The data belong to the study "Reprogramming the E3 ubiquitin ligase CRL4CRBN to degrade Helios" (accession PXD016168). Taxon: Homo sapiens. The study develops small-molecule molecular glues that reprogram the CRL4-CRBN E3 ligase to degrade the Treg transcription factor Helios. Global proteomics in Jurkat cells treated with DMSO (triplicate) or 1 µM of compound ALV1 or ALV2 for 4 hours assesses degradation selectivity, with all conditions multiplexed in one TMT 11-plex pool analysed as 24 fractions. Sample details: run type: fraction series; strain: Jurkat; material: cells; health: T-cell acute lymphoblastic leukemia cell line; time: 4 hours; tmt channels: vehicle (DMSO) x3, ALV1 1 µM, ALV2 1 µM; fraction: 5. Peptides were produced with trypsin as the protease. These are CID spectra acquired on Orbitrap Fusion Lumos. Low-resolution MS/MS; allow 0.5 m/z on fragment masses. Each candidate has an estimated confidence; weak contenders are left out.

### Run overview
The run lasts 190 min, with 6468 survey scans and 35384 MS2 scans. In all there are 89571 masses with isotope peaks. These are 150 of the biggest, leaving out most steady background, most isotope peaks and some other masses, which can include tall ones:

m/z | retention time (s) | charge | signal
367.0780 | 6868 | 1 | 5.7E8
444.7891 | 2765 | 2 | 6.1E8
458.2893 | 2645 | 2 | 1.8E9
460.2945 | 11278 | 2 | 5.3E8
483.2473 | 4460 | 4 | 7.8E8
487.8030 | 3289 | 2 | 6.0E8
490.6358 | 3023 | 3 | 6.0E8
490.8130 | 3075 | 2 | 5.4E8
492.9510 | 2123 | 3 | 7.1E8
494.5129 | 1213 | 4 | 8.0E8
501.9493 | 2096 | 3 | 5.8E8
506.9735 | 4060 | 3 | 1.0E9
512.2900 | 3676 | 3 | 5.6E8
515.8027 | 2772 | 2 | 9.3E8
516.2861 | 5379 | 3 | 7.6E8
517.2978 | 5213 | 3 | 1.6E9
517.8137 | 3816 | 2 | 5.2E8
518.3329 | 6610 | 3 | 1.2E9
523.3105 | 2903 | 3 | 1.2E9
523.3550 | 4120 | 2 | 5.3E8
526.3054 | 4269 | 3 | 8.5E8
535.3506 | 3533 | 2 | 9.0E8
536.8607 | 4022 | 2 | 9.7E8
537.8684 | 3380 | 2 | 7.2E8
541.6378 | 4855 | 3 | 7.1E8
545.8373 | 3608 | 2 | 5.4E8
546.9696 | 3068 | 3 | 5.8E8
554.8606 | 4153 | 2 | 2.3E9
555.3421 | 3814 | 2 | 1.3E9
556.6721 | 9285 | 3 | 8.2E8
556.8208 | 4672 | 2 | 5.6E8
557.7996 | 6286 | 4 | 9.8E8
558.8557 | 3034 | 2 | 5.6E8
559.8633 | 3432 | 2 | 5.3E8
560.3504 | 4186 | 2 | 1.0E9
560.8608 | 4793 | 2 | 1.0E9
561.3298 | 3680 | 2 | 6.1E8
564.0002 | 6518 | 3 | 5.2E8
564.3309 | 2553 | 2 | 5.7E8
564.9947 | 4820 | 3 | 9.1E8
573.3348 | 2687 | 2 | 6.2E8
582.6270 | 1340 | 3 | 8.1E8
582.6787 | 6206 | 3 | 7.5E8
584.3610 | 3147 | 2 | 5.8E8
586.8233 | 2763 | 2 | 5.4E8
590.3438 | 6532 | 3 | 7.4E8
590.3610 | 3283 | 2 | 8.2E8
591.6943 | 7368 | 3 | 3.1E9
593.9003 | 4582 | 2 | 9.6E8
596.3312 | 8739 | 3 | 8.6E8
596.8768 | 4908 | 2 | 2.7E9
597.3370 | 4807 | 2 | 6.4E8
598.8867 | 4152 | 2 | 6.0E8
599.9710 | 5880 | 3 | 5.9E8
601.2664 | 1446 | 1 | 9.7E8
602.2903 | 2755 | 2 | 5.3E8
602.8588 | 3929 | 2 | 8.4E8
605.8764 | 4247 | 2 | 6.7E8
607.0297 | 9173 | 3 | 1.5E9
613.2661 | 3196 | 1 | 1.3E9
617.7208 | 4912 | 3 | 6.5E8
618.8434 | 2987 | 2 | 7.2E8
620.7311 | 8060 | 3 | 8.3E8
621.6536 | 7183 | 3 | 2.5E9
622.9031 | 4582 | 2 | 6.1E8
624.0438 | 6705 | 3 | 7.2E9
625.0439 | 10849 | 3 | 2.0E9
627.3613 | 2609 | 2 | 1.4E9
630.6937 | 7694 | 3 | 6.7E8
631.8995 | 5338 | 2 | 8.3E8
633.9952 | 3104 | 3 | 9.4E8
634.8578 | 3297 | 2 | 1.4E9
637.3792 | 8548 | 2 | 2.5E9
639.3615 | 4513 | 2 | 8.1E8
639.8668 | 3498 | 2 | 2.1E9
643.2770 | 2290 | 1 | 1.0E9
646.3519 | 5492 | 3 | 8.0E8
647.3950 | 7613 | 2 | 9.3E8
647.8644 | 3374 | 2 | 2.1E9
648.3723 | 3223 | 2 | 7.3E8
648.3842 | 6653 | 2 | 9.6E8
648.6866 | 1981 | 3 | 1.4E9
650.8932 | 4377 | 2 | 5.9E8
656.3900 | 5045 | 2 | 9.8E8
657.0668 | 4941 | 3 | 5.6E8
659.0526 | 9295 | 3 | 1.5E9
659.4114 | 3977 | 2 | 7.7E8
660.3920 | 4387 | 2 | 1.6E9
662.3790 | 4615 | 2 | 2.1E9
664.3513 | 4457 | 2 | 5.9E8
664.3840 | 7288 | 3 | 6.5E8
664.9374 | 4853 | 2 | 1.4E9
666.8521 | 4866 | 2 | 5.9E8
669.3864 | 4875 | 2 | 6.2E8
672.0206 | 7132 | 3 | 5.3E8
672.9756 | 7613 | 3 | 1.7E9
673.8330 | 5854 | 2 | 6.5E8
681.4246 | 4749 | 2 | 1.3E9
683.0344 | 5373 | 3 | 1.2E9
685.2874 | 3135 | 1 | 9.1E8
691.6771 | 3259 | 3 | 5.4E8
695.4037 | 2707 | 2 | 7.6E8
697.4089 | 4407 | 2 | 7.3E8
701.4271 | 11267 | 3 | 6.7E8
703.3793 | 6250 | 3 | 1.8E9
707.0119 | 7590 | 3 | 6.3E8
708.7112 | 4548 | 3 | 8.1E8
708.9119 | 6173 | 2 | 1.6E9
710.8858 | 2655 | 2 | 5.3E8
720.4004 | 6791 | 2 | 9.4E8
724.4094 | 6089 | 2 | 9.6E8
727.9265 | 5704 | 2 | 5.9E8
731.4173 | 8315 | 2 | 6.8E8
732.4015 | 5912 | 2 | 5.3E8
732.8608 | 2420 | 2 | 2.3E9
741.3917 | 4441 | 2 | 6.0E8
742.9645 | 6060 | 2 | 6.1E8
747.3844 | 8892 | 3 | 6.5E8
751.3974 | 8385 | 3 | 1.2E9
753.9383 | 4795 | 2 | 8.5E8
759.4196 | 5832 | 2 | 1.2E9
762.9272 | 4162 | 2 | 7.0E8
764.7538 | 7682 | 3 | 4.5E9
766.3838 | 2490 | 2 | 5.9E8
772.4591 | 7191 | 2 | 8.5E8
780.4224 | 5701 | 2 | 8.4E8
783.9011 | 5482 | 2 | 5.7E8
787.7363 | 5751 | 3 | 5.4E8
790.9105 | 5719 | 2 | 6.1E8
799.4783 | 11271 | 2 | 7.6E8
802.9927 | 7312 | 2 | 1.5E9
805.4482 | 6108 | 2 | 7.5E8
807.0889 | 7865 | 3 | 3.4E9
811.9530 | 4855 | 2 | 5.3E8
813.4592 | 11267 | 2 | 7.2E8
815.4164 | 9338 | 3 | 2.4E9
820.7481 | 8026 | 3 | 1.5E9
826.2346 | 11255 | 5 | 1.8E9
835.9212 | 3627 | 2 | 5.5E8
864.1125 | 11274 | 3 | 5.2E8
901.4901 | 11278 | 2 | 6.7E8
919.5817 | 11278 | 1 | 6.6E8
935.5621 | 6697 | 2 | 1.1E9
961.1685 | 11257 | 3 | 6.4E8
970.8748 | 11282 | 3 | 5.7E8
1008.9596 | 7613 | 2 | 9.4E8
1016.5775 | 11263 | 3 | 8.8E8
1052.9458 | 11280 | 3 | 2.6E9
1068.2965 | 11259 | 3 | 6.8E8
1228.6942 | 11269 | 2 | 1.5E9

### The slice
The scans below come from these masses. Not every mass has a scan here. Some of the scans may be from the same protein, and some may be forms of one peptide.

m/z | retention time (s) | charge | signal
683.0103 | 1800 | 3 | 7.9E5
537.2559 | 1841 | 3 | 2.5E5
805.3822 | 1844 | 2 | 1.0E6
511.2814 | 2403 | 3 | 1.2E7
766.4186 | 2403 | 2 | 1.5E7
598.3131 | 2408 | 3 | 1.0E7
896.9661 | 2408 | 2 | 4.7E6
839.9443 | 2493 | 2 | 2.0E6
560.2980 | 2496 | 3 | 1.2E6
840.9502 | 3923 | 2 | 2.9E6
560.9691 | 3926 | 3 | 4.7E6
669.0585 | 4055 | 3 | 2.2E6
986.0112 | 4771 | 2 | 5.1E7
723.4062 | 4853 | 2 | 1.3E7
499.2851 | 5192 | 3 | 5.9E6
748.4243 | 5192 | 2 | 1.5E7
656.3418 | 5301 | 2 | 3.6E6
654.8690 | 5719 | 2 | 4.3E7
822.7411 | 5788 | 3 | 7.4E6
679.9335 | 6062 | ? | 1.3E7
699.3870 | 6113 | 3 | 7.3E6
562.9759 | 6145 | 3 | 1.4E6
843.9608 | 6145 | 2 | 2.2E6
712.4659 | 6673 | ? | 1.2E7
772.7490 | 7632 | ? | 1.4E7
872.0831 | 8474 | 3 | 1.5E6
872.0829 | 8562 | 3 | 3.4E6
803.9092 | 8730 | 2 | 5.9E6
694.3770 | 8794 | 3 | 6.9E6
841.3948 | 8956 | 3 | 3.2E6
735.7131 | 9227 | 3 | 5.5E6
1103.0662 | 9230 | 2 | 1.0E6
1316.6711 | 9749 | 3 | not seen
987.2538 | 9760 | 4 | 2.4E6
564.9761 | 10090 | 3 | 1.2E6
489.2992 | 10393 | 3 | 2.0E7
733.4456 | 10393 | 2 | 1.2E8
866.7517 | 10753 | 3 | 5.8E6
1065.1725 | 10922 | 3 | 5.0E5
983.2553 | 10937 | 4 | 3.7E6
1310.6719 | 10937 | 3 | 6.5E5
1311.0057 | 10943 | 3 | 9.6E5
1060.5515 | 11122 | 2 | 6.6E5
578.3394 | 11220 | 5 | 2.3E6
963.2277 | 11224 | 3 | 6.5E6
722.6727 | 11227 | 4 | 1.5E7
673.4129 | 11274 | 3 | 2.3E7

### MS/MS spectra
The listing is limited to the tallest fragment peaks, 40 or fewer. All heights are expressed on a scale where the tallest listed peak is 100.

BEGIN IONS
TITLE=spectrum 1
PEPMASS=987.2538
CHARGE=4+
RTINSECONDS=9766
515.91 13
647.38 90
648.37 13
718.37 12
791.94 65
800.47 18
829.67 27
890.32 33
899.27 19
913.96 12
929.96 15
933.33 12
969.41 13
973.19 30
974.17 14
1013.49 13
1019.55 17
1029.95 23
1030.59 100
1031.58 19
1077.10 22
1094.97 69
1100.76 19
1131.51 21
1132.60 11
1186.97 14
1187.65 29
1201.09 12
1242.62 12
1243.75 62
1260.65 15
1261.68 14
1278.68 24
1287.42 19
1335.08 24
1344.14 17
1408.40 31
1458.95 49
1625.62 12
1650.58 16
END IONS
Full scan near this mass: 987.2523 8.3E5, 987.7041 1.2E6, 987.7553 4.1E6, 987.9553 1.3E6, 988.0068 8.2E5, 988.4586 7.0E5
Marked peaks: y8++ = 515.91 | y4 = 647.38 | y4 isotope = 648.37 | y5 = 718.37 | b11++ = 800.47 | b14++ = 929.96 | y7 = 933.33 | y8-NH3 = 1013.49 | b16++ = 1029.95 | y8 = 1030.59 | y8 isotope = 1031.58 | y19++ = 1094.97 | y9 = 1131.51 | y9 isotope = 1132.60 | b19++ = 1186.97 | y10-H2O = 1242.62 | b20++ = 1243.75 | y10 = 1260.65 | y10 isotope = 1261.68 | b21++ = 1287.42 | b22++ = 1344.14 | b23++ = 1408.40 | b24++ = 1458.95 | b28++ = 1650.58
Candidates, best first:
1. (+229.16)-EQFM(+15.99)ENHNPINSATSISNIISIETPNTAPSSK(+229.16)	0.90
Source protein: RWD domain-containing protein 4 (RWDD4, Q6NW29)

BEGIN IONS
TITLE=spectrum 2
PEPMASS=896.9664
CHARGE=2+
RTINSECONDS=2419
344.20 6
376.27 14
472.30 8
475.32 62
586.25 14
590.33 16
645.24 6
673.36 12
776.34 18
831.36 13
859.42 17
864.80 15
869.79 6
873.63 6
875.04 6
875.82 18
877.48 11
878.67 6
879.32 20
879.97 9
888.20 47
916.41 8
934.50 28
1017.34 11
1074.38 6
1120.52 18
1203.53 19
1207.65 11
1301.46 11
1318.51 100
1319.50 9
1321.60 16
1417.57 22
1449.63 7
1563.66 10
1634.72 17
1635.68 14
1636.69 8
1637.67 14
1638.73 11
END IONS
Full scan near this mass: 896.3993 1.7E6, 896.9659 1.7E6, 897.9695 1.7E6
Marked peaks: b1 = 344.20 | y1 = 376.27 | b2 = 472.30 | y2 = 475.32 | b3 = 586.25 | y3 = 590.33 | a4 = 645.24 | b4 = 673.36 | y5 = 776.34 | a5 = 831.36 | b5 = 859.42 | y6 = 877.48 | y6 isotope = 878.67 | p-H2O++ = 888.20 | b6 = 916.41 | y7 = 934.50 | b7 = 1017.34 | b8 = 1074.38 | y8 = 1120.52 | b9 = 1203.53 | y9 = 1207.65 | b10-NH3 = 1301.46 | b10 = 1318.51 | b10 isotope = 1319.50 | y10 = 1321.60 | b11 = 1417.57 | y11 = 1449.63
Candidates, best first:
1. (+229.16)-NQNSWGTGEDVK(+229.16)	0.99
Source protein: Lamin-B1 (LMNB1, P20700)

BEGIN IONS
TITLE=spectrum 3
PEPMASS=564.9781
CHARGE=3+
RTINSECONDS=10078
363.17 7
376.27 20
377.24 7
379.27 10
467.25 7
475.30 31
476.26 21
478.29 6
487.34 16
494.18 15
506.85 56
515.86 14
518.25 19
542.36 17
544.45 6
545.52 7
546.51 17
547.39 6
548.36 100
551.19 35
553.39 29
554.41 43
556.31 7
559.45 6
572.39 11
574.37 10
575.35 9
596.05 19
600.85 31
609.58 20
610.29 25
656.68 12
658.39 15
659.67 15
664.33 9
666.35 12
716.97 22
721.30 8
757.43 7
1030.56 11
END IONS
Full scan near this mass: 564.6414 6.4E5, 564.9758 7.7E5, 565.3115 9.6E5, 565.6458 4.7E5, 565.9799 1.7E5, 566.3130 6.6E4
Marked peaks: y1 = 376.27 | y2 = 475.30 | y3 = 546.51 | y3 isotope = 547.39 | b9++ = 574.37 | b10-H2O++ = 600.85 | b10++ = 610.29 | b11++ = 659.67
Candidates, best first:
1. (+229.16)-M(+15.99)HSASSMLGAVK(+229.16)	0.80
2. (+229.16)-MHSASSM(+15.99)LGAVK(+229.16)	0.20
The peaks do not settle the modification site.
Source protein: Isoform 2 of Hepatocyte nuclear factor 3-beta (FOXA2, Q9Y261-2)

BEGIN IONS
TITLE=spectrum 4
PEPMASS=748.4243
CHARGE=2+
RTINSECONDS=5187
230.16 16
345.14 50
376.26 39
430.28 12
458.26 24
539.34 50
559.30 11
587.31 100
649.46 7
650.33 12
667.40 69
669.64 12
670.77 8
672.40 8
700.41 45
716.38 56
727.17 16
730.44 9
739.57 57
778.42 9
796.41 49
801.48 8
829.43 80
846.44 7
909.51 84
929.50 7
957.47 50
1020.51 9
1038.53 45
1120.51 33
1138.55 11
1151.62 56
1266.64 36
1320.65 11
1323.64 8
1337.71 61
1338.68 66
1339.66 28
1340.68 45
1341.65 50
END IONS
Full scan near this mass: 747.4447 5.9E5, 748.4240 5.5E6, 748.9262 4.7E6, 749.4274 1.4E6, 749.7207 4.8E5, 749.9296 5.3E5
Marked peaks: b1 = 345.14 | y1 = 376.26 | a2 = 430.28 | b2 = 458.26 | y2 = 539.34 | a3 = 559.30 | b3 = 587.31 | y3-H2O = 649.46 | y3-NH3 = 650.33 | y3 = 667.40 | a4 = 672.40 | b4 = 700.41 | p-H2O++ = 739.57 | y4-H2O = 778.42 | y4 = 796.41 | a5 = 801.48 | b5 = 829.43 | y5 = 909.51 | a6 = 929.50 | b6 = 957.47 | y6-H2O = 1020.51 | y6 = 1038.53 | b7 = 1120.51 | y7 = 1151.62
Candidates, best first:
1. (+229.16)-DLELEQYK(+229.16)	0.99
Source protein: Cytoplasmic dynein 2 light intermediate chain 1 (DYNC2LI1, Q8TCX1)

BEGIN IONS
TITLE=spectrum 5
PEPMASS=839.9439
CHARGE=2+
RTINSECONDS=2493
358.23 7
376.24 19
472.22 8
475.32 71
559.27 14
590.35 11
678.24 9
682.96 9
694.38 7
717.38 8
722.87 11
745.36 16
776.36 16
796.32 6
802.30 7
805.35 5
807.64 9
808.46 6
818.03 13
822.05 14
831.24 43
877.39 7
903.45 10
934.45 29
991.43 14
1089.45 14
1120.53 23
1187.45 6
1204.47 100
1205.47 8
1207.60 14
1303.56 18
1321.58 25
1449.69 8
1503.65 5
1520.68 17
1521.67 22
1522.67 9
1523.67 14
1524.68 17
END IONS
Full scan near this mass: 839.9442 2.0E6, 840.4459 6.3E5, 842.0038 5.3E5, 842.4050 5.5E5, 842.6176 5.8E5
Against scan 2, this peptide measures about 114.05 Da lighter. Shared peaks include that scan's y2, y3, y5, y6, y7, y8, y9 and y10. Moved by the same mass: scan 2's b3 to 472.22 (b2 here), b4 to 559.27 (b3 here), b5 to 745.36 (b4 here), b6 to 802.30 (b5 here), b7 to 903.45 (b6 here).
Marked peaks: y1 = 376.24 | b2 = 472.22 | y2 = 475.32 | b3 = 559.27 | y3 = 590.35 | a4 = 717.38 | b4 = 745.36 | y5 = 776.36 | b5 = 802.30 | p-H2O++ = 831.24 | y6 = 877.39 | b6 = 903.45 | y7 = 934.45 | b8 = 1089.45 | y8 = 1120.53 | b9-NH3 = 1187.45 | b9 = 1204.47 | b9 isotope = 1205.47 | y9 = 1207.60 | b10 = 1303.56 | y10 = 1321.58
Candidates, best first:
1. (+229.16)-QNSWGTGEDVK(+229.16)	0.99
Source protein: Lamin-B1 (LMNB1, P20700)

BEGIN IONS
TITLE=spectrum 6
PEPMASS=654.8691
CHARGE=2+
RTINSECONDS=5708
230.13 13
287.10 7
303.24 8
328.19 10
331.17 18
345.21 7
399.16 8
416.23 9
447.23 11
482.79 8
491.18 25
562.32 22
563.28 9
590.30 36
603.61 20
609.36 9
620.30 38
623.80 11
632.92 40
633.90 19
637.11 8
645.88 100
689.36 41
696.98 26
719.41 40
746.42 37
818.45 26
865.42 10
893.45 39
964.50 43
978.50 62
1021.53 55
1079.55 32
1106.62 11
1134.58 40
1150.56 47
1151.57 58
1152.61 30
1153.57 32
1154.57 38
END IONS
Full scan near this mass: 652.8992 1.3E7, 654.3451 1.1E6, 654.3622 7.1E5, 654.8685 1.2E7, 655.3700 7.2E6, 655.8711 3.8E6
Marked peaks: a1 = 303.24 | y3-NH3 = 328.19 | b1 = 331.17 | y3 = 345.21 | y4-NH3 = 399.16 | y4 = 416.23 | b2 = 491.18 | a3 = 562.32 | y5 = 563.28 | b3 = 590.30 | y6 = 620.30 | p-H2O++ = 645.88 | b4 = 689.36 | y7 = 719.41 | b5 = 746.42 | y8 = 818.45 | a6 = 865.42 | b6 = 893.45 | b7 = 964.50 | y9 = 978.50 | b8 = 1021.53 | a9 = 1106.62 | b9 = 1134.58
Candidates, best first:
1. (+229.16)-TC(+57.02)VVGFAGLR	0.99
Source protein: Telomere length regulation protein TEL2 homolog (TELO2, Q9Y4R8)

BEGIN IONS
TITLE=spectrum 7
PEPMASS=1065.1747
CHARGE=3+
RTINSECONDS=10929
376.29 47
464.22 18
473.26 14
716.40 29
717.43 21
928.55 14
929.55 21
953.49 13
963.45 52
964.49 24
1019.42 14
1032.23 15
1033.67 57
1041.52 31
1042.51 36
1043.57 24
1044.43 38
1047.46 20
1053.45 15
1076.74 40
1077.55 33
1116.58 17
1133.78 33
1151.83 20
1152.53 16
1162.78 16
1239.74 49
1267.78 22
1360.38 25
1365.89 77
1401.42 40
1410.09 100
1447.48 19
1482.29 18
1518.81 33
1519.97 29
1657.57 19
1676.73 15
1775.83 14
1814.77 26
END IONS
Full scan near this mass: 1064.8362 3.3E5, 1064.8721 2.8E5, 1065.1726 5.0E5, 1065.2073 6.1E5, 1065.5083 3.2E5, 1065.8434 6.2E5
Marked peaks: y1 = 376.29 | y6 = 953.49 | b8 = 963.45 | b8 isotope = 964.49 | b9-H2O = 1042.51 | b9-H2O isotope = 1043.57 | b21-H2O++ = 1162.78 | b24++ = 1360.38 | b25++ = 1410.09 | y11 = 1518.81 | y11 isotope = 1519.97
Candidates, best first:
1. (+229.16)-GGNVGYGEPSDQADVVMSM(+15.99)TTDDFVK(+229.16)	0.40
2. (+229.16)-GGNVGYGEPSDQADVVM(+15.99)SMTTDDFVK(+229.16)	0.20
3. another sequence or form	0.40
The peaks do not settle the modification site.
Source protein: Hydroxysteroid dehydrogenase-like protein 2 (HSDL2, Q6YN16), if the peptide is right

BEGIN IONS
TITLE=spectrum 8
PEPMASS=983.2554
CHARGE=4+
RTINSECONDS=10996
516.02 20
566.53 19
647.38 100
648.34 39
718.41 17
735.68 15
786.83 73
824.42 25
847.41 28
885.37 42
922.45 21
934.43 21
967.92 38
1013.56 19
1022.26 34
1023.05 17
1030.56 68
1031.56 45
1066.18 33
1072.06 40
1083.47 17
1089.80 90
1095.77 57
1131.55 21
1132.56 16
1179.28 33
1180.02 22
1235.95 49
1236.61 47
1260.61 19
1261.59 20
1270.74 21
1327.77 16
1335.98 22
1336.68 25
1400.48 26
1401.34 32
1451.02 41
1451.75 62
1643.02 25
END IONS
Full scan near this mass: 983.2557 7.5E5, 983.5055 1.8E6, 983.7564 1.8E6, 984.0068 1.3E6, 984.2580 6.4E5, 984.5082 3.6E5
Against scan 1, the neutral mass is about 15.99 Da lighter. Shared peaks include scan 1's y4, y5, y8, y8++, y9 and y10. Moved by the same mass, divided by the ion's charge: scan 1's b16++ to 1022.26, b19++ to 1179.28, b20++ to 1235.95, b23++ to 1400.48, b24++ to 1451.02.
Marked peaks: y8++ = 516.02 | y9++ = 566.53 | y4 = 647.38 | y4 isotope = 648.34 | y5 = 718.41 | b10++ = 735.68 | b16++ = 1022.26 | y8 = 1030.56 | y8 isotope = 1031.56 | y9 = 1131.55 | y9 isotope = 1132.56 | b19++ = 1179.28 | b20++ = 1235.95 | y10 = 1260.61 | y24++ = 1336.68 | b23++ = 1400.48 | b24++ = 1451.02 | b10-H2O = 1451.75
Candidates, best first:
1. (+229.16)-EQFMENHNPINSATSISNIISIETPNTAPSSK(+229.16)	0.90
Source protein: RWD domain-containing protein 4 (RWDD4, Q6NW29)

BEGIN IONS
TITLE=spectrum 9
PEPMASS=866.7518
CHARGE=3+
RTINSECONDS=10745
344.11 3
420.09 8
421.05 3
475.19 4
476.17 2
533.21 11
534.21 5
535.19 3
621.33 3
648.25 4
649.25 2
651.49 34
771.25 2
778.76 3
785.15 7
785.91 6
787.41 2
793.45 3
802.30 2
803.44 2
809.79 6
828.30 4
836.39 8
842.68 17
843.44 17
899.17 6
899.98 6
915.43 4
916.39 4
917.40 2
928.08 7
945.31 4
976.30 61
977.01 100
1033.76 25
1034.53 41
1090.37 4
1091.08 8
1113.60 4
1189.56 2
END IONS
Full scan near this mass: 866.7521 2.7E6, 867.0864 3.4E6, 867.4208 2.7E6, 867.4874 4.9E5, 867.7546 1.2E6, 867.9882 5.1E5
Marked peaks: b3 = 420.09 | b3 isotope = 421.05 | b4 = 533.21 | b4 isotope = 534.21 | b5 = 648.25 | y19+++ = 651.49 | y15++ = 785.15 | b7 = 802.30 | y16++ = 842.68 | y17++ = 899.17 | b8 = 915.43 | y19++ = 976.30 | b21-H2O++ = 977.01 | y20++ = 1033.76 | y21++ = 1090.37
Candidates, best first:
1. (+42.01)-MDMLDPGLDPAASATAAAAASHDK(+229.16)	0.90
Source protein: Upstream stimulatory factor 2 (USF2, Q15853)

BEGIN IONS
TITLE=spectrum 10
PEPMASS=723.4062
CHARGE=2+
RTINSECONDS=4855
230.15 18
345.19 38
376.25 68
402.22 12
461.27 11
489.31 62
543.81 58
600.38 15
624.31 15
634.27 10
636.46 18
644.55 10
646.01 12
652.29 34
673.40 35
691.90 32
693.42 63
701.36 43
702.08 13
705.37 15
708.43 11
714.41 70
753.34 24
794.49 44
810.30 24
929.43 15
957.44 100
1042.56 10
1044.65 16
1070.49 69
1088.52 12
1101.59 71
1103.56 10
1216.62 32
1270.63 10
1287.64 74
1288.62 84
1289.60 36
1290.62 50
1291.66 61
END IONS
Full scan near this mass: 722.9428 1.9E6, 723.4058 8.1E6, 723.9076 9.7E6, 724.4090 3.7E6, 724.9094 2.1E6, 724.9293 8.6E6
Marked peaks: b1 = 345.19 | y1 = 376.25 | b2 = 402.22 | a3 = 461.27 | y2 = 489.31 | a4 = 624.31 | b4-H2O = 634.27 | y3 = 636.46 | b4 = 652.29 | y4 = 693.42 | p-H2O++ = 714.41 | b5 = 753.34 | y5 = 794.49 | b6 = 810.30 | a7 = 929.43 | y6 or b7 = 957.44 | a8 = 1042.56 | y7 = 1044.65 | b8 = 1070.49 | y8 = 1101.59
Candidates, best first:
1. (+229.16)-DGSYTGFIK(+229.16)	0.99
Source protein: Ras association domain-containing protein 1 (RASSF1, Q9NS23)

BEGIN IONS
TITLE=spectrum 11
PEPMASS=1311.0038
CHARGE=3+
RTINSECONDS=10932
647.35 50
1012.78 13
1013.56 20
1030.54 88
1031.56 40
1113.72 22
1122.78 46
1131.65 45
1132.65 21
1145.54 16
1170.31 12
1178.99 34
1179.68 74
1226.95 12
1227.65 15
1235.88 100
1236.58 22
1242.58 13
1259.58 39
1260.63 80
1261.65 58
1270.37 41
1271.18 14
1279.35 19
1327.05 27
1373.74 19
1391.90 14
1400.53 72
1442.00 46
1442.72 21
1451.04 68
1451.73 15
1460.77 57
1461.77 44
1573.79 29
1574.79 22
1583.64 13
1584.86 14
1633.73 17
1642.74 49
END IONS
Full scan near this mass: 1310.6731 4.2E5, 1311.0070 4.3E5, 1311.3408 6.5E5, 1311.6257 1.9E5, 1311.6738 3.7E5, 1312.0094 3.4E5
Marked peaks: y4 = 647.35 | y8-NH3 or b16-NH3++ = 1013.56 | y8 = 1030.54 | y8 isotope = 1031.56 | b18++ = 1122.78 | y9 = 1131.65 | y9 isotope = 1132.65 | b7 = 1145.54 | b19-H2O++ = 1170.31 | b19++ = 1178.99 | b20++ = 1235.88 | y10-H2O or b8-NH3 = 1242.58 | b8 = 1259.58 | y10 = 1260.63 | y10 isotope = 1261.65 | b21++ = 1279.35 | y11 = 1373.74 | b23++ = 1400.53 | y12-H2O = 1442.72 | b24++ = 1451.04 | b10-H2O = 1451.73 | y12 = 1460.77 | y13 = 1573.79 | y13 isotope = 1574.79 | b11 = 1583.64 | b28-NH3++ or b28-H2O++ = 1633.73 | b28++ or a12 = 1642.74
Candidates, best first:
1. (+229.16)-EQFMENHNPINSATSISNIISIETPNTAPSSK(+229.16) isolated at M+1	0.50
2. (+229.16)-EQFMENHNPIN(+0.98)SATSISNIISIETPNTAPSSK(+229.16)	0.20
3. (+229.16)-EQFMENHNPINSATSISN(+0.98)IISIETPNTAPSSK(+229.16)	0.10
4. (+229.16)-EQFMENHN(+0.98)PINSATSISNIISIETPNTAPSSK(+229.16)	0.05
5. another sequence or form	0.15
A deamidated peptide is hard to tell from a heavier isotope of the unmodified one.
Source protein: RWD domain-containing protein 4 (RWDD4, Q6NW29)

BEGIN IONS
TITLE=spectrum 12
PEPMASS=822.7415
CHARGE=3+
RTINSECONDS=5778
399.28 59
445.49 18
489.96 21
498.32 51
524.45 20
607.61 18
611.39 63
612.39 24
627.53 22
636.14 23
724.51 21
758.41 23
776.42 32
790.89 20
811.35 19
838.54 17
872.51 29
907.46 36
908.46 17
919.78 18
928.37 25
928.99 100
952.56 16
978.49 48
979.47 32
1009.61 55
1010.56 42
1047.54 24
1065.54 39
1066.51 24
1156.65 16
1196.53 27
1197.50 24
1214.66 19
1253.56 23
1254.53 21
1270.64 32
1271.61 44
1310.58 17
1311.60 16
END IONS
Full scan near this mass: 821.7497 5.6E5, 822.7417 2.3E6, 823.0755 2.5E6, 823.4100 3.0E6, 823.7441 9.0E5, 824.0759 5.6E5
Marked peaks: y3 = 399.28 | b7++ = 489.96 | y4 = 498.32 | y11++ = 607.61 | y5 = 611.39 | y5 isotope = 612.39 | b10++ or y12-NH3++ = 627.53 | y12++ = 636.14 | y6 = 724.51 | b5 = 776.42 | y7 = 838.54 | b6 = 907.46 | b6 isotope = 908.46 | b16++ = 928.37 | y8 = 952.56 | b7 = 978.49 | b7 isotope = 979.47 | y9 = 1009.61 | y9 isotope = 1010.56 | b8-H2O = 1047.54 | b8 = 1065.54 | b8 isotope = 1066.51 | y10 = 1156.65 | b9 = 1196.53 | b9 isotope = 1197.50 | b10 = 1253.56 | b10 isotope = 1254.53 | y12 = 1270.64 | b11 = 1310.58 | b11 isotope = 1311.60
Candidates, best first:
1. (+229.16)-EQSTTMASMGGFGNNIIVSHR	0.99
Source protein: Activating molecule in BECN1-regulated autophagy protein 1 (AMBRA1, Q9C0C7)

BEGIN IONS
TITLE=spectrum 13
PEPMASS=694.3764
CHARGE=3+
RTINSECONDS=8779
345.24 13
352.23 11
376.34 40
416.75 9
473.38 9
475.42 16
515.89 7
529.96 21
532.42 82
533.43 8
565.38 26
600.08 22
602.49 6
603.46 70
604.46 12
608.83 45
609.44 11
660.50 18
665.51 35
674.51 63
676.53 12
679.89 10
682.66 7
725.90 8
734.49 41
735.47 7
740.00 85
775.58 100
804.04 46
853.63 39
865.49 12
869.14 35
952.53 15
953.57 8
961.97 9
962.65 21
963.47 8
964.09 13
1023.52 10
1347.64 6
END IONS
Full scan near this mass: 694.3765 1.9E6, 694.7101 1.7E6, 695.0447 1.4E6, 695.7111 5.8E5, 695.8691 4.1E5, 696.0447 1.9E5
Marked peaks: b1 = 345.24 | b4++ = 352.23 | y1 = 376.34 | b5++ = 416.75 | b6++ = 473.38 | y2 = 475.42 | b7++ = 529.96 | y3 = 532.42 | y3 isotope = 533.43 | b8++ = 565.38 | b9-H2O++ = 600.08 | y4 = 603.46 | y4 isotope = 604.46 | b9++ = 608.83 | b10-H2O++ = 665.51 | b10++ = 674.51 | y5 = 734.49 | y5 isotope = 735.47 | b11++ = 740.00 | b12++ = 775.58 | b13++ = 804.04 | b14++ = 853.63 | y6 = 865.49 | y14++ = 869.14 | y7 = 952.53 | y7 isotope = 953.57 | y8 = 1023.52 | b10 = 1347.64
Candidates, best first:
1. (+229.16)-DSRDELLASMMAGVK(+229.16)	0.99
Source protein: Telomere length regulation protein TEL2 homolog (TELO2, Q9Y4R8)

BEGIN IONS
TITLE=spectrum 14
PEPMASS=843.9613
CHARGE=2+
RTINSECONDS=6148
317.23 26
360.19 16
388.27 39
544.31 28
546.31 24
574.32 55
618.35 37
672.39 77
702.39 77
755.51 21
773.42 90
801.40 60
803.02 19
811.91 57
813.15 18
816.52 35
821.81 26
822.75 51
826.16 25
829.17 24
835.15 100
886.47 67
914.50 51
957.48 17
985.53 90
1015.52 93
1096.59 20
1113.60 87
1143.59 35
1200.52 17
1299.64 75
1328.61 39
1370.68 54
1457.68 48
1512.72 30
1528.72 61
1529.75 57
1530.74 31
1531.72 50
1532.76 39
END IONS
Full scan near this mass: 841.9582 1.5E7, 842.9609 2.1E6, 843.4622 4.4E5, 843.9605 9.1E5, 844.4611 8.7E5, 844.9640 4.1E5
Marked peaks: b1 = 317.23 | a2 = 360.19 | b2 = 388.27 | y5 = 544.31 | a3 = 546.31 | b3 = 574.32 | y6 = 672.39 | b4 = 702.39 | b5-H2O = 755.51 | b5 = 773.42 | y7 = 801.40 | p-H2O++ = 835.15 | b6 = 886.47 | y8 = 914.50 | y9 = 985.53 | b7 = 1015.52 | y10-NH3 = 1096.59 | y10 = 1113.60 | b8 = 1143.59 | b9 = 1200.52 | y11 = 1299.64 | b10 = 1328.61 | y12 = 1370.68 | b12 = 1512.72
Candidates, best first:
1. (+229.16)-SAWQALEQGQLAR	0.99
Source protein: Pleckstrin homology domain-containing family G member 2 (PLEKHG2, Q9H7P9)

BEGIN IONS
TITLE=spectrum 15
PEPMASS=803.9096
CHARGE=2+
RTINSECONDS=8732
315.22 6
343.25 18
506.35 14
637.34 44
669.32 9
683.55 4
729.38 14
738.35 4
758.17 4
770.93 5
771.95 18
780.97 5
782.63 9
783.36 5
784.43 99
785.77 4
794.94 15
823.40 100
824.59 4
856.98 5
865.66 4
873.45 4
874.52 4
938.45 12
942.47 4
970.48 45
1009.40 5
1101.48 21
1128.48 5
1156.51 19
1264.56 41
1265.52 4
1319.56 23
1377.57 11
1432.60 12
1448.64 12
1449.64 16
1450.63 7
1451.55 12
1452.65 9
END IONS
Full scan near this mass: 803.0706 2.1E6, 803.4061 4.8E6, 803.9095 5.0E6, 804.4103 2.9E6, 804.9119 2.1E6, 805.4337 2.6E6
Marked peaks: a1 = 315.22 | b1 = 343.25 | b2 = 506.35 | y4 = 637.34 | b3 = 669.32 | b4 = 784.43 | p-H2O++ = 794.94 | y6 = 823.40 | y6 isotope = 824.59 | y7 = 938.45 | a6 = 942.47 | b6 = 970.48 | y8 = 1101.48 | a7 = 1128.48 | b7 = 1156.51 | y9 = 1264.56 | y9 isotope = 1265.52 | b8 = 1319.56 | b9 = 1432.60
Candidates, best first:
1. (+229.16)-LYYDGEWYIR	0.99
Source protein: Breast cancer metastasis-suppressor 1-like protein (BRMS1L, Q5PSV4)

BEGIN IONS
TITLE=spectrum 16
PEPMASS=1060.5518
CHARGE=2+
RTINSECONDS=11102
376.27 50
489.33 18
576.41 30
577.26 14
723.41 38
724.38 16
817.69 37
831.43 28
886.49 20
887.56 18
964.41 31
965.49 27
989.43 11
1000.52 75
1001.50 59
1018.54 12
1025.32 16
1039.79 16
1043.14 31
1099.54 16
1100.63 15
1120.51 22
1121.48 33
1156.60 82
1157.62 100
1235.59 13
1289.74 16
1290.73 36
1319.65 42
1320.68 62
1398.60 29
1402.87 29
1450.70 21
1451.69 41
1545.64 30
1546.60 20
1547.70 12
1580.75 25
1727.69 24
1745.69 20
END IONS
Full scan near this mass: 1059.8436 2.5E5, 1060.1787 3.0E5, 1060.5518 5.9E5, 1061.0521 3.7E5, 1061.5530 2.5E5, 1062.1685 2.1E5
Marked peaks: y1 = 376.27 | y2 = 489.33 | y3 = 576.41 | y3 isotope = 577.26 | y4 = 723.41 | y4 isotope = 724.38 | y5 = 886.49 | b8 = 964.41 | y6 = 1000.52 | y6 isotope = 1001.50 | y7 = 1099.54 | b10 = 1120.51 | y8 = 1156.60 | y9 = 1319.65 | y10 = 1450.70 | b15-NH3 = 1727.69
Candidates, best first:
1. IAQDLEMYGVNYFSIK(+229.16)	0.99
Source protein: Moesin (MSN, P26038)

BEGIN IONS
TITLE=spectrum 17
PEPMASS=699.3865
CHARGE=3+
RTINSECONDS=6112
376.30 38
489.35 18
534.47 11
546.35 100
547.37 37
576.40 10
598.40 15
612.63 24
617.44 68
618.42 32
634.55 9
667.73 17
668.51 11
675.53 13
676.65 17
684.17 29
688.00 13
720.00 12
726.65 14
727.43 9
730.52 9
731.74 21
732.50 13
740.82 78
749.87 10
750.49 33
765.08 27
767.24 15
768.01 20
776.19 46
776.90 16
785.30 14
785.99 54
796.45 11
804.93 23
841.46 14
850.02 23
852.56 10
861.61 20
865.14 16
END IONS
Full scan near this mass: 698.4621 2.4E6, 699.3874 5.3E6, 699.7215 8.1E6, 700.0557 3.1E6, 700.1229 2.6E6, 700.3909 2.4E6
Marked peaks: y1 = 376.30 | y2 = 489.35 | b10++ = 534.47 | y3 = 546.35 | y3 isotope = 547.37 | b6 or b12++ = 598.40 | y11++ = 612.63 | y4 = 617.44 | y4 isotope = 618.42 | y12++ = 676.65 | b14++ = 684.17 | y5 = 730.52 | b15++ = 740.82 | y13++ = 749.87 | b16++ = 776.19
Candidates, best first:
1. IGDLQAFQGHGAGNLAGLK(+229.16)	0.99
Source protein: Amino acid transporter heavy chain SLC3A2 (SLC3A2, P08195)

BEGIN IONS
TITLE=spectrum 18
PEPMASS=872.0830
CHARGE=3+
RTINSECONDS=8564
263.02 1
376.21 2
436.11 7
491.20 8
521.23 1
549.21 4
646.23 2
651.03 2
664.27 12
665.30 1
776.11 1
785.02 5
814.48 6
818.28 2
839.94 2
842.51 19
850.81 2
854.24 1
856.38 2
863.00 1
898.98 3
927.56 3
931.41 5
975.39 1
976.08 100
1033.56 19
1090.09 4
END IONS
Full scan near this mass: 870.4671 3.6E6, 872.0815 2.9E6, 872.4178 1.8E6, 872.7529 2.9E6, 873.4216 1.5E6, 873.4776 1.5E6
Marked peaks: b3 = 436.11 | y2 = 491.20 | b4 = 549.21 | b5 = 664.27 | b5 isotope = 665.30 | y15++ = 785.02 | y23+++ = 814.48 | b7 = 818.28 | y16++ = 842.51 | y17++ = 898.98 | y18++ = 927.56 | b8 = 931.41 | y19++ = 976.08 | y20++ = 1033.56 | y21++ = 1090.09
Candidates, best first:
1. (+42.01)-MDM(+15.99)LDPGLDPAASATAAAAASHDK(+229.16)	0.45
2. (+42.01)-M(+15.99)DMLDPGLDPAASATAAAAASHDK(+229.16)	0.45
The peaks do not settle the modification site.
Source protein: Upstream stimulatory factor 2 (USF2, Q15853)

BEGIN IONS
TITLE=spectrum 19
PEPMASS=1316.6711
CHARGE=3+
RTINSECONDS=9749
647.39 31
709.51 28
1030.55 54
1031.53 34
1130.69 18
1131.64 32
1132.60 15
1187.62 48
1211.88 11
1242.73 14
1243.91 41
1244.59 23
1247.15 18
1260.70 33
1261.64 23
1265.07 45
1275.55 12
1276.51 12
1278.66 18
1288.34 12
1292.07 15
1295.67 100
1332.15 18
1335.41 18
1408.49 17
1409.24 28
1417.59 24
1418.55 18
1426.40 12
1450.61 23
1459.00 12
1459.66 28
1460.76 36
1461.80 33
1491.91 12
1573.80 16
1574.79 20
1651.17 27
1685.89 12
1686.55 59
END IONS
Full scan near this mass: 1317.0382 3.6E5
Marked peaks: y4 = 647.39 | y8 = 1030.55 | y8 isotope = 1031.53 | b18++ or y20++ = 1130.69 | y9 = 1131.64 | y9 isotope = 1132.60 | y10-H2O = 1242.73 | b20++ = 1243.91 | y10 = 1260.70 | y10 isotope = 1261.64 | b8 = 1275.55 | b8 isotope = 1276.51 | b23++ = 1408.49 | b24++ = 1459.00 | y12 = 1460.76 | y13 = 1573.80 | y28-NH3++ or y28-H2O++ = 1574.79
Candidates, best first:
1. (+229.16)-EQFM(+15.99)ENHNPINSATSISNIISIETPNTAPSSK(+229.16) isolated at M+2	0.40
2. (+229.16)-EQFM(+15.99)EN(+0.98)HNPINSATSISNIISIETPNTAPSSK(+229.16) isolated at M+1	0.20
3. (+229.16)-EQFM(+15.99)ENHN(+0.98)PINSATSISNIISIETPNTAPSSK(+229.16) isolated at M+1	0.15
4. (+229.16)-EQFM(+15.99)ENHNPIN(+0.98)SATSISNIISIETPNTAPSSK(+229.16) isolated at M+1	0.10
5. another sequence or form	0.15
A deamidated peptide is hard to tell from a heavier isotope of the unmodified one.
Source protein: RWD domain-containing protein 4 (RWDD4, Q6NW29), if the peptide is right

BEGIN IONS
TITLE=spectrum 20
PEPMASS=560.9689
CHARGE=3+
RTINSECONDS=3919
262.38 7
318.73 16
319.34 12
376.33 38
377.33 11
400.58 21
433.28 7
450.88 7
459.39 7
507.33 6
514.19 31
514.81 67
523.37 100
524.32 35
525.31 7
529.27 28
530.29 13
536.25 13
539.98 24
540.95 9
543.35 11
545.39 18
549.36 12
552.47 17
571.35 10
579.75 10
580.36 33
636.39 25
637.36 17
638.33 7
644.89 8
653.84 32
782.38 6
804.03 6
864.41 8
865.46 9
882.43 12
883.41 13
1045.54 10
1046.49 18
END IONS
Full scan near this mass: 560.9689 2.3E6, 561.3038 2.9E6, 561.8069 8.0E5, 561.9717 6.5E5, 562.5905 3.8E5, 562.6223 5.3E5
Marked peaks: y2++ = 262.38 | y3++ = 318.73 | y1 = 376.33 | y1 isotope = 377.33 | y4++ = 400.58 | y5++ = 450.88 | b7-H2O++ = 514.19 | y2 = 523.37 | y2 isotope = 524.32 | b8++ = 579.75 | y3 = 636.39 | y4-NH3 = 782.38 | b6-H2O = 864.41 | b6 = 882.43 | b7 = 1045.54
Candidates, best first:
1. (+229.16)-AYTSETYLM(+15.99)K(+229.16)	0.99
Source protein: Zinc finger protein 384 (ZNF384, Q8TF68) (or a close relative)

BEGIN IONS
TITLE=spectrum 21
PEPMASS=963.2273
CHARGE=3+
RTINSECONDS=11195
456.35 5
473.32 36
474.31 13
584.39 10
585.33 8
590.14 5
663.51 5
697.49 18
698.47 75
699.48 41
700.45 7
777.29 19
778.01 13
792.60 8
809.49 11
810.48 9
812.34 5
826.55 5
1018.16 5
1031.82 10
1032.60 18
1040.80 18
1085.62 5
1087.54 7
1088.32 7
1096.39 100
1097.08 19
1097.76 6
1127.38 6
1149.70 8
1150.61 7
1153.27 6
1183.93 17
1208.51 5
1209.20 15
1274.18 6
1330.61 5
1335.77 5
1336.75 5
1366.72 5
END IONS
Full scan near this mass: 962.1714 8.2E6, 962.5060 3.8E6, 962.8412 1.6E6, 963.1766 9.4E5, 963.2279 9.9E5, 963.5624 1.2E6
Marked peaks: y2 = 473.32 | y2 isotope = 474.31 | b3 = 584.39 | b4 = 697.49 | y4 = 698.47 | y4 isotope = 699.48 | b12++ = 777.29 | y5-NH3 = 809.49 | y5 = 826.55 | b17++ = 1031.82 | y18++ = 1096.39 | y8 = 1149.70 | y8 isotope = 1150.61 | y10 = 1335.77 | y10 isotope = 1336.75
Candidates, best first:
1. (+229.16)-LLQLPSTTIENISVSVHQPQPK(+229.16)	0.90
Source protein: Ubiquitin-associated protein 2 (UBAP2, Q5T6F2)

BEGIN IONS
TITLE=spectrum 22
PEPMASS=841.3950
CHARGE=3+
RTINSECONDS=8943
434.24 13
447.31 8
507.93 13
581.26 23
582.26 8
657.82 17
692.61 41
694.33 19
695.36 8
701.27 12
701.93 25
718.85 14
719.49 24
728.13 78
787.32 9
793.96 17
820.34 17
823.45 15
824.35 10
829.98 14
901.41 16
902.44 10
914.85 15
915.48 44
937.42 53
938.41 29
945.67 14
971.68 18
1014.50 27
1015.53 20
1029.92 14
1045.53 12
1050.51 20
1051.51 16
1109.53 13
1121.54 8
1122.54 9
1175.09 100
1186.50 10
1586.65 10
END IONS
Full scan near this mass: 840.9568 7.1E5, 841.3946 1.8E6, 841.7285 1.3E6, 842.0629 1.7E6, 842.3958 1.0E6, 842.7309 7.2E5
Marked peaks: y3 = 434.24 | b6++ = 507.93 | y4 = 581.26 | y4 isotope = 582.26 | b9++ = 657.82 | b10-H2O++ = 692.61 | y5 = 694.33 | y5 isotope = 695.36 | b10++ = 701.27 | b11-H2O++ = 728.13 | b4 = 787.32 | y6 = 823.45 | y6 isotope = 824.35 | b5 = 901.41 | b5 isotope = 902.44 | b14++ = 914.85 | y7 = 937.42 | y7 isotope = 938.41 | b15++ = 971.68 | b6 = 1014.50 | b6 isotope = 1015.53 | y8 = 1050.51 | y8 isotope = 1051.51 | y9 = 1121.54 | b8 = 1186.50
Candidates, best first:
1. (+229.16)-YC(+57.02)AYNIGDQSAINELM(+15.99)QMR	0.75
2. (+229.16)-YC(+57.02)AYNIGDQSAINELMQM(+15.99)R	0.25
The peaks do not settle the modification site.
Source protein: Signal recognition particle subunit SRP68 (SRP68, Q9UHB9)

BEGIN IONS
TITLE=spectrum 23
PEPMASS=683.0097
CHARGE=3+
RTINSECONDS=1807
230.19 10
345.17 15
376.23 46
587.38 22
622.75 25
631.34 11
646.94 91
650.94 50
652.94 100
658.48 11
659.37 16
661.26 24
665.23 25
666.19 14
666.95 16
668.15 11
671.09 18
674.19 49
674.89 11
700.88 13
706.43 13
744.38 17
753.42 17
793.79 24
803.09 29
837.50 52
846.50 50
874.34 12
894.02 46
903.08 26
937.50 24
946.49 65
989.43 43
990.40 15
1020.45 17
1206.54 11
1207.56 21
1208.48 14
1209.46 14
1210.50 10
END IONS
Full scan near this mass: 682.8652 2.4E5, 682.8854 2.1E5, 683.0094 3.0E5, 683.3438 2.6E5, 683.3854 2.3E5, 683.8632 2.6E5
Marked peaks: b8++ = 587.38 | b9++ = 622.75 | y13++ = 674.89 | b11-H2O++ = 700.88 | b12-H2O++ = 744.38 | b12++ = 753.42 | b13++ = 803.09 | b14-H2O++ = 837.50 | b14++ = 846.50 | y9 = 874.34 | b15-H2O++ = 894.02 | b15++ = 903.08 | b16-H2O++ = 937.50 | b16++ = 946.49
Candidates, best first:
1. (+229.16)-RVDVEESEASSSVSISH	0.99
Source protein: Lamin-B1 (LMNB1, P20700)

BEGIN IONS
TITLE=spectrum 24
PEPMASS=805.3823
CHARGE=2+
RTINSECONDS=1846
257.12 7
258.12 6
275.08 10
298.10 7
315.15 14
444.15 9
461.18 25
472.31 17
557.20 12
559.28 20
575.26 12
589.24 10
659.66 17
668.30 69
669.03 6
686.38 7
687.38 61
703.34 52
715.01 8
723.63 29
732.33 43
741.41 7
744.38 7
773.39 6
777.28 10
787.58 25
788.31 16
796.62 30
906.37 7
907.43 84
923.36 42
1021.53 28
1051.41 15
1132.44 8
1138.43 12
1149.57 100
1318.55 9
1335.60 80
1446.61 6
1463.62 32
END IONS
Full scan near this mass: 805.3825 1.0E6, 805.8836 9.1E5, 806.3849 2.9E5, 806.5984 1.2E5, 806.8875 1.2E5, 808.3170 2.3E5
Marked peaks: y2-H2O = 257.12 | y2 = 275.08 | y3-NH3 or a2 = 444.15 | y3 = 461.18 | b2 = 472.31 | b3 = 559.28 | y4 = 589.24 | y5-NH3 = 686.38 | b4 = 687.38 | y5 = 703.34 | b5 = 744.38 | p-H2O++ = 796.62 | y7-NH3 = 906.37 | b6 = 907.43 | y7 = 923.36 | b7 = 1021.53 | y8 = 1051.41 | b8-NH3 = 1132.44 | y9 = 1138.43 | b8 = 1149.57 | b9-NH3 = 1318.55 | b9 = 1335.60 | b10-NH3 = 1446.61 | b10 = 1463.62
Candidates, best first:
1. (+229.16)-NQSQGYNQWQQ	0.99
Source protein: Heterogeneous nuclear ribonucleoprotein U (HNRNPU, Q00839)

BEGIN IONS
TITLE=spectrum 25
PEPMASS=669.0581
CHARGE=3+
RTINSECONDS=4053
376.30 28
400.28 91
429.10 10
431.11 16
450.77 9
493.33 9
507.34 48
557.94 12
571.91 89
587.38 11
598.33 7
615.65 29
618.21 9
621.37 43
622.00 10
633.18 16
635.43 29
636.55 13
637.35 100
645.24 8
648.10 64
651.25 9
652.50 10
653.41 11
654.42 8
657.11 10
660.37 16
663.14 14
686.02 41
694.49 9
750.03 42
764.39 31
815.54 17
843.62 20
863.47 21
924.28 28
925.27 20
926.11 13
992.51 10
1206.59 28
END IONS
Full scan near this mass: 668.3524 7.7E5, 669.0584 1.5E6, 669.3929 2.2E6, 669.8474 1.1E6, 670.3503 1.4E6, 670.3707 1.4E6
Marked peaks: y1 = 376.30 | b3++ = 400.28 | b4++ = 450.77 | y2 = 507.34 | b6++ = 571.91 | b1 = 587.38 | b7++ = 621.37 | y3 = 635.43 | y3 isotope = 636.55 | y9-H2O++ = 652.50 | p-H2O+++ = 663.14 | b8++ = 686.02 | b9++ = 750.03 | y4 = 764.39 | b10++ = 815.54 | y5 = 863.47 | y6 = 992.51 | y8 = 1206.59
Candidates, best first:
1. (+229.16)-K(+229.16)PDTIEVQ(+0.98)QMK(+229.16)	0.95
Source protein: Moesin (MSN, P26038) (or a close relative)

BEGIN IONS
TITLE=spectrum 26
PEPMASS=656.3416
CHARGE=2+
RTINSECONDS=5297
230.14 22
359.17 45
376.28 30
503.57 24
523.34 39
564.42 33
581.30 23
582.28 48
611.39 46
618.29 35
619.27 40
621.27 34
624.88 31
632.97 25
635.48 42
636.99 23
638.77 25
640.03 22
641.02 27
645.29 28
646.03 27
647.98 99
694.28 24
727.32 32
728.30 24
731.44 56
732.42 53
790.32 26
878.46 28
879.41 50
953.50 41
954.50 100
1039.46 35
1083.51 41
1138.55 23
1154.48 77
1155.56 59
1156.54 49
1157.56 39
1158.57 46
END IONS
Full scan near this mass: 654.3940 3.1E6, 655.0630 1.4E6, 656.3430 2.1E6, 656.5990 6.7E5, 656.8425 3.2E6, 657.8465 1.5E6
Marked peaks: b1 = 359.17 | y4 = 581.30 | b3 = 618.29 | y5 = 694.28 | b4 = 731.44 | b5 = 878.46 | y7 = 953.50
Candidates, best first:
1. (+229.16)-EC(+57.02)VIFC(+57.02)VR	0.98
Source protein: Paladin (PALD1, Q9ULE6)

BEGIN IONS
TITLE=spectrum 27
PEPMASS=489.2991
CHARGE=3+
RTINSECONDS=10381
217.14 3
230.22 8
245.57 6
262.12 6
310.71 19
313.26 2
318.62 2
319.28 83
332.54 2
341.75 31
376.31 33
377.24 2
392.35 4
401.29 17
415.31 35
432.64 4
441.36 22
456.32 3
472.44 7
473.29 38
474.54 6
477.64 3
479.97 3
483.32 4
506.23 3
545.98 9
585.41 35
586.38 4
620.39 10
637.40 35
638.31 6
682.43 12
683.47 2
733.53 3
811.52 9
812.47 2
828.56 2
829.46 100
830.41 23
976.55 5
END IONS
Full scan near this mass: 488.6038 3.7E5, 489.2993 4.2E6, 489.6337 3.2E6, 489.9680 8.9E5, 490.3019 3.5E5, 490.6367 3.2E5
Marked peaks: y2++ = 245.57 | y3++ = 319.28 | b4++ = 341.75 | y1 = 376.31 | y1 isotope = 377.24 | b5++ = 415.31 | y5++ = 441.36 | b2 = 456.32 | y2-NH3 = 473.29 | b6-H2O++ = 479.97 | p-H2O+++ = 483.32 | b7++ = 545.98 | b3 = 585.41 | b3 isotope = 586.38 | y3-NH3 = 620.39 | y3 = 637.40 | y3 isotope = 638.31 | b4 = 682.43 | b4 isotope = 683.47 | b5-H2O = 811.52 | b5-H2O isotope = 812.47 | b5 = 829.46 | b5 isotope = 830.41 | b6 = 976.55
Candidates, best first:
1. (+229.16)-LIEPFFNK(+229.16)	0.99
Source protein: Poly(A)-specific ribonuclease PARN (PARN, O95453)

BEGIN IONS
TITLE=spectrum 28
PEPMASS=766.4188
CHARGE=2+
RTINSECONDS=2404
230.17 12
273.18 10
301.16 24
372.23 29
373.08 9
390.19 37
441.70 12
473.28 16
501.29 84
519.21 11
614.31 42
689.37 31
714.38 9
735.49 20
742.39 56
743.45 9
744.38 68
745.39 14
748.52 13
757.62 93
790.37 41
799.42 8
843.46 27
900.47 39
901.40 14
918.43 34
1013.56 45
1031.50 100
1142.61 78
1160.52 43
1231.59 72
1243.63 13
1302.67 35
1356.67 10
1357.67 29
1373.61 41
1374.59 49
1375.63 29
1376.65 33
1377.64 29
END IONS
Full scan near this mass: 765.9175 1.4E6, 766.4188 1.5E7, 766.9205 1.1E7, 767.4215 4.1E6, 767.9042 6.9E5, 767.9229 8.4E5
Marked peaks: a1 = 273.18 | b1 = 301.16 | b2 = 372.23 | b2 isotope = 373.08 | y3 = 390.19 | a3 = 473.28 | b3 = 501.29 | y4 = 519.21 | b4 = 614.31 | y6 = 689.37 | a5 = 714.38 | b5 = 742.39 | b5 isotope = 743.45 | p-H2O++ = 757.62 | y7 = 790.37 | b6 = 843.46 | b7 = 900.47 | y8 = 918.43 | b8 = 1013.56 | y9 = 1031.50 | b9 = 1142.61 | y10 = 1160.52 | y11 = 1231.59 | b10 = 1243.63 | b11 = 1357.67
Candidates, best first:
1. (+229.16)-AAELQTGLETNR	0.99
Source protein: Centrosomal protein of 57 kDa (CEP57, Q86XR8)

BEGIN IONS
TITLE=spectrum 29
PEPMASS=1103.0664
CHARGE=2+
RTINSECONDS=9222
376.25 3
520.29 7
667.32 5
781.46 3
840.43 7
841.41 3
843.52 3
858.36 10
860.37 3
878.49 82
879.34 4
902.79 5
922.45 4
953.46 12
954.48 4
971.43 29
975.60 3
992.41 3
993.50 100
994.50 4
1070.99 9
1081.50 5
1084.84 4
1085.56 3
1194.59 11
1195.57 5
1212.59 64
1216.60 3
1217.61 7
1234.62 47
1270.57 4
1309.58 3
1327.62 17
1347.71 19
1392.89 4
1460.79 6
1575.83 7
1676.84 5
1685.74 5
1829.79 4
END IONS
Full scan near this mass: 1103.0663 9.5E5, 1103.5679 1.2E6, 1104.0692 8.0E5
Marked peaks: y1 = 376.25 | y3 = 520.29 | y4 = 667.32 | y5 = 781.46 | b8-H2O = 840.43 | b8 = 858.36 | y6-H2O = 860.37 | y6 = 878.49 | y6 isotope = 879.34 | b9-H2O = 953.46 | b9 = 971.43 | y7-H2O = 975.60 | y7 = 993.50 | y7 isotope = 994.50 | b10-H2O = 1081.50 | b11-H2O = 1194.59 | b11 = 1212.59 | y9-H2O = 1216.60 | y9-NH3 = 1217.61 | y9 = 1234.62 | b12-H2O = 1309.58 | b12 = 1327.62 | y10 = 1347.71 | y11 = 1460.79 | y12 = 1575.83 | y13 = 1676.84 | b15 = 1685.74 | b17 = 1829.79
Candidates, best first:
1. DDVAQTDLLQIDPNFGSK(+229.16)	0.99
Source protein: Amino acid transporter heavy chain SLC3A2 (SLC3A2, P08195)

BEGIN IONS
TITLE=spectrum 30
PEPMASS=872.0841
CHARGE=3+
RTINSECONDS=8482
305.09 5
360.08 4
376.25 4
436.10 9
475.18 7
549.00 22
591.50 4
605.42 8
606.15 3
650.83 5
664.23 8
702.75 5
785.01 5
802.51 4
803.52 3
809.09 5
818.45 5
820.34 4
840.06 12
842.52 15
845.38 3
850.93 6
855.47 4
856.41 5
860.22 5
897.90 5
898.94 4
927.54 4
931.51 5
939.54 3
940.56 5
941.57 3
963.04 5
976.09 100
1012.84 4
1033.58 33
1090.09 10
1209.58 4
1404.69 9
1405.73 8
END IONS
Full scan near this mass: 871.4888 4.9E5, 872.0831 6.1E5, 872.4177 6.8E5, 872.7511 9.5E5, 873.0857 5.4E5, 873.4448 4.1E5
Against scan 9, the neutral mass is about 16.00 Da heavier. The peaks in common include that scan's y15++, y16++, y19++, y20++ and y21++. Moved by the same mass: that scan's b3 to 436.10, b4 to 549.00, b5 to 664.23, b7 to 818.45, b8 to 931.51.
Marked peaks: b2 = 305.09 | y1 = 376.25 | b3 = 436.10 | b4 = 549.00 | b5 = 664.23 | y15++ = 785.01 | b7 = 818.45 | y16++ = 842.52 | y18++ = 927.54 | b8 = 931.51 | y19++ = 976.09 | y20++ = 1033.58 | y21++ = 1090.09
Candidates, best first:
1. (+42.01)-M(+15.99)DMLDPGLDPAASATAAAAASHDK(+229.16)	0.80
2. (+42.01)-MDM(+15.99)LDPGLDPAASATAAAAASHDK(+229.16)	0.10
The peaks do not settle the modification site.
Source protein: Upstream stimulatory factor 2 (USF2, Q15853)

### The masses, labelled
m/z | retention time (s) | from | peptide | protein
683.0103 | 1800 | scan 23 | (+229.16)-RVDVEESEASSSVSISH | LMNB1
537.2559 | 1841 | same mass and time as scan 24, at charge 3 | (+229.16)-NQSQGYNQWQQ | HNRNPU
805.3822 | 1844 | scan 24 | (+229.16)-NQSQGYNQWQQ | HNRNPU
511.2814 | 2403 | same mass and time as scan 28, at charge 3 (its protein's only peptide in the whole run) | (+229.16)-AAELQTGLETNR | CEP57 (rests on one peptide)
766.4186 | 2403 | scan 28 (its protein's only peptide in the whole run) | (+229.16)-AAELQTGLETNR | CEP57 (rests on one peptide)
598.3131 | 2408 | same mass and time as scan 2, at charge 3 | (+229.16)-NQNSWGTGEDVK(+229.16) | LMNB1
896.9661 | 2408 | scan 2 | (+229.16)-NQNSWGTGEDVK(+229.16) | LMNB1
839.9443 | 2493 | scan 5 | (+229.16)-QNSWGTGEDVK(+229.16) | LMNB1
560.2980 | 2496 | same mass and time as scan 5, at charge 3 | (+229.16)-QNSWGTGEDVK(+229.16) | LMNB1
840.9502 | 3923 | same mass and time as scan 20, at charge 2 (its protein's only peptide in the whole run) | (+229.16)-AYTSETYLM(+15.99)K(+229.16) | ZNF384 (or a close relative) (rests on one peptide)
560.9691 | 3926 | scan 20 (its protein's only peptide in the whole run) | (+229.16)-AYTSETYLM(+15.99)K(+229.16) | ZNF384 (or a close relative) (rests on one peptide)
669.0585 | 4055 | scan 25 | (+229.16)-K(+229.16)PDTIEVQ(+0.98)QMK(+229.16) | MSN (or a close relative)
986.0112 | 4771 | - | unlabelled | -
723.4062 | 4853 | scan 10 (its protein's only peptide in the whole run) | (+229.16)-DGSYTGFIK(+229.16) | RASSF1 (rests on one peptide)
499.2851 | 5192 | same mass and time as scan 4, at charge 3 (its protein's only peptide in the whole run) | (+229.16)-DLELEQYK(+229.16) | DYNC2LI1 (rests on one peptide)
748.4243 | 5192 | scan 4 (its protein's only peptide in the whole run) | (+229.16)-DLELEQYK(+229.16) | DYNC2LI1 (rests on one peptide)
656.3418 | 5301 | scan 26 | (+229.16)-EC(+57.02)VIFC(+57.02)VR | PALD1
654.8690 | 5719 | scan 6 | (+229.16)-TC(+57.02)VVGFAGLR | TELO2
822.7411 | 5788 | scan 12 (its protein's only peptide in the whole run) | (+229.16)-EQSTTMASMGGFGNNIIVSHR | AMBRA1 (rests on one peptide)
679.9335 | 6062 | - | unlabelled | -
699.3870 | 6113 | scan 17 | IGDLQAFQGHGAGNLAGLK(+229.16) | SLC3A2
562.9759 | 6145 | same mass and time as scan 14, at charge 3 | (+229.16)-SAWQALEQGQLAR | PLEKHG2
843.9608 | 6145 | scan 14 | (+229.16)-SAWQALEQGQLAR | PLEKHG2
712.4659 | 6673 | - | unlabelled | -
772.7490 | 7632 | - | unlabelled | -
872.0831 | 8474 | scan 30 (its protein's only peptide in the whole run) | (+42.01)-M(+15.99)DMLDPGLDPAASATAAAAASHDK(+229.16) (site uncertain) | USF2 (rests on one peptide)
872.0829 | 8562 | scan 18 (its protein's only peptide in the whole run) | (+42.01)-MDM(+15.99)LDPGLDPAASATAAAAASHDK(+229.16) (site uncertain) | USF2 (rests on one peptide)
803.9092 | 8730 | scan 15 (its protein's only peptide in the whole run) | (+229.16)-LYYDGEWYIR | BRMS1L (rests on one peptide)
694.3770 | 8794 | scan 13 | (+229.16)-DSRDELLASMMAGVK(+229.16) | TELO2
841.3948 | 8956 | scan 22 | (+229.16)-YC(+57.02)AYNIGDQSAINELM(+15.99)QMR (site uncertain) | SRP68
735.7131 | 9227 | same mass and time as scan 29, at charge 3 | DDVAQTDLLQIDPNFGSK(+229.16) | SLC3A2
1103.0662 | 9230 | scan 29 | DDVAQTDLLQIDPNFGSK(+229.16) | SLC3A2
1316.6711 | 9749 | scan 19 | (+229.16)-EQFM(+15.99)ENHNPINSATSISNIISIETPNTAPSSK(+229.16) isolated at M+2 (only a guess) | RWDD4, if the peptide is right
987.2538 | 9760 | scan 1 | (+229.16)-EQFM(+15.99)ENHNPINSATSISNIISIETPNTAPSSK(+229.16) | RWDD4
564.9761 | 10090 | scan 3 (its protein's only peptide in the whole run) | (+229.16)-M(+15.99)HSASSMLGAVK(+229.16) (site uncertain) | FOXA2 (rests on one peptide)
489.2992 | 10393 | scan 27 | (+229.16)-LIEPFFNK(+229.16) | PARN
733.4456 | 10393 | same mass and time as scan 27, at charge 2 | (+229.16)-LIEPFFNK(+229.16) | PARN
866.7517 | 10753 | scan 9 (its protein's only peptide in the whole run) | (+42.01)-MDMLDPGLDPAASATAAAAASHDK(+229.16) | USF2 (rests on one peptide)
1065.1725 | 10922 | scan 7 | (+229.16)-GGNVGYGEPSDQADVVMSM(+15.99)TTDDFVK(+229.16) (only a guess) | HSDL2, if the peptide is right
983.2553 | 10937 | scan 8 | (+229.16)-EQFMENHNPINSATSISNIISIETPNTAPSSK(+229.16) | RWDD4
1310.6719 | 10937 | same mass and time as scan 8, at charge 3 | (+229.16)-EQFMENHNPINSATSISNIISIETPNTAPSSK(+229.16) | RWDD4
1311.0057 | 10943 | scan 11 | (+229.16)-EQFMENHNPINSATSISNIISIETPNTAPSSK(+229.16) isolated at M+1 (uncertain) | RWDD4
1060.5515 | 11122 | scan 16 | IAQDLEMYGVNYFSIK(+229.16) | MSN
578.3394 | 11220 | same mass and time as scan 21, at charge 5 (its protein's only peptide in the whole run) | (+229.16)-LLQLPSTTIENISVSVHQPQPK(+229.16) | UBAP2 (rests on one peptide)
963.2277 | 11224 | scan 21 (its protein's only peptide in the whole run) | (+229.16)-LLQLPSTTIENISVSVHQPQPK(+229.16) | UBAP2 (rests on one peptide)
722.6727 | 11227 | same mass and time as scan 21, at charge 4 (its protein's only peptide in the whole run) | (+229.16)-LLQLPSTTIENISVSVHQPQPK(+229.16) | UBAP2 (rests on one peptide)
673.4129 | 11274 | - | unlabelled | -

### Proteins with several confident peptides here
- Scans 2, 5 and 23: 3 peptides of Lamin-B1 (LMNB1, P20700). These scans cover residues 418-434 and 517-528 of its 586 residues.
- Scans 6 and 13: 2 peptides of Telomere length regulation protein TEL2 homolog (TELO2, Q9Y4R8). These scans cover residues 378-392 and 567-576 of its 837 residues.
- Scans 16 and 25: 2 peptides of Moesin (MSN, P26038). These scans cover residues 194-209 and 296-306 of its 577 residues. 1 of the peptides could also come from a close relative.
- Scans 17 and 29: 2 peptides of Amino acid transporter heavy chain SLC3A2 (SLC3A2, P08195). These scans cover residues 227-245 and 270-287 of its 630 residues.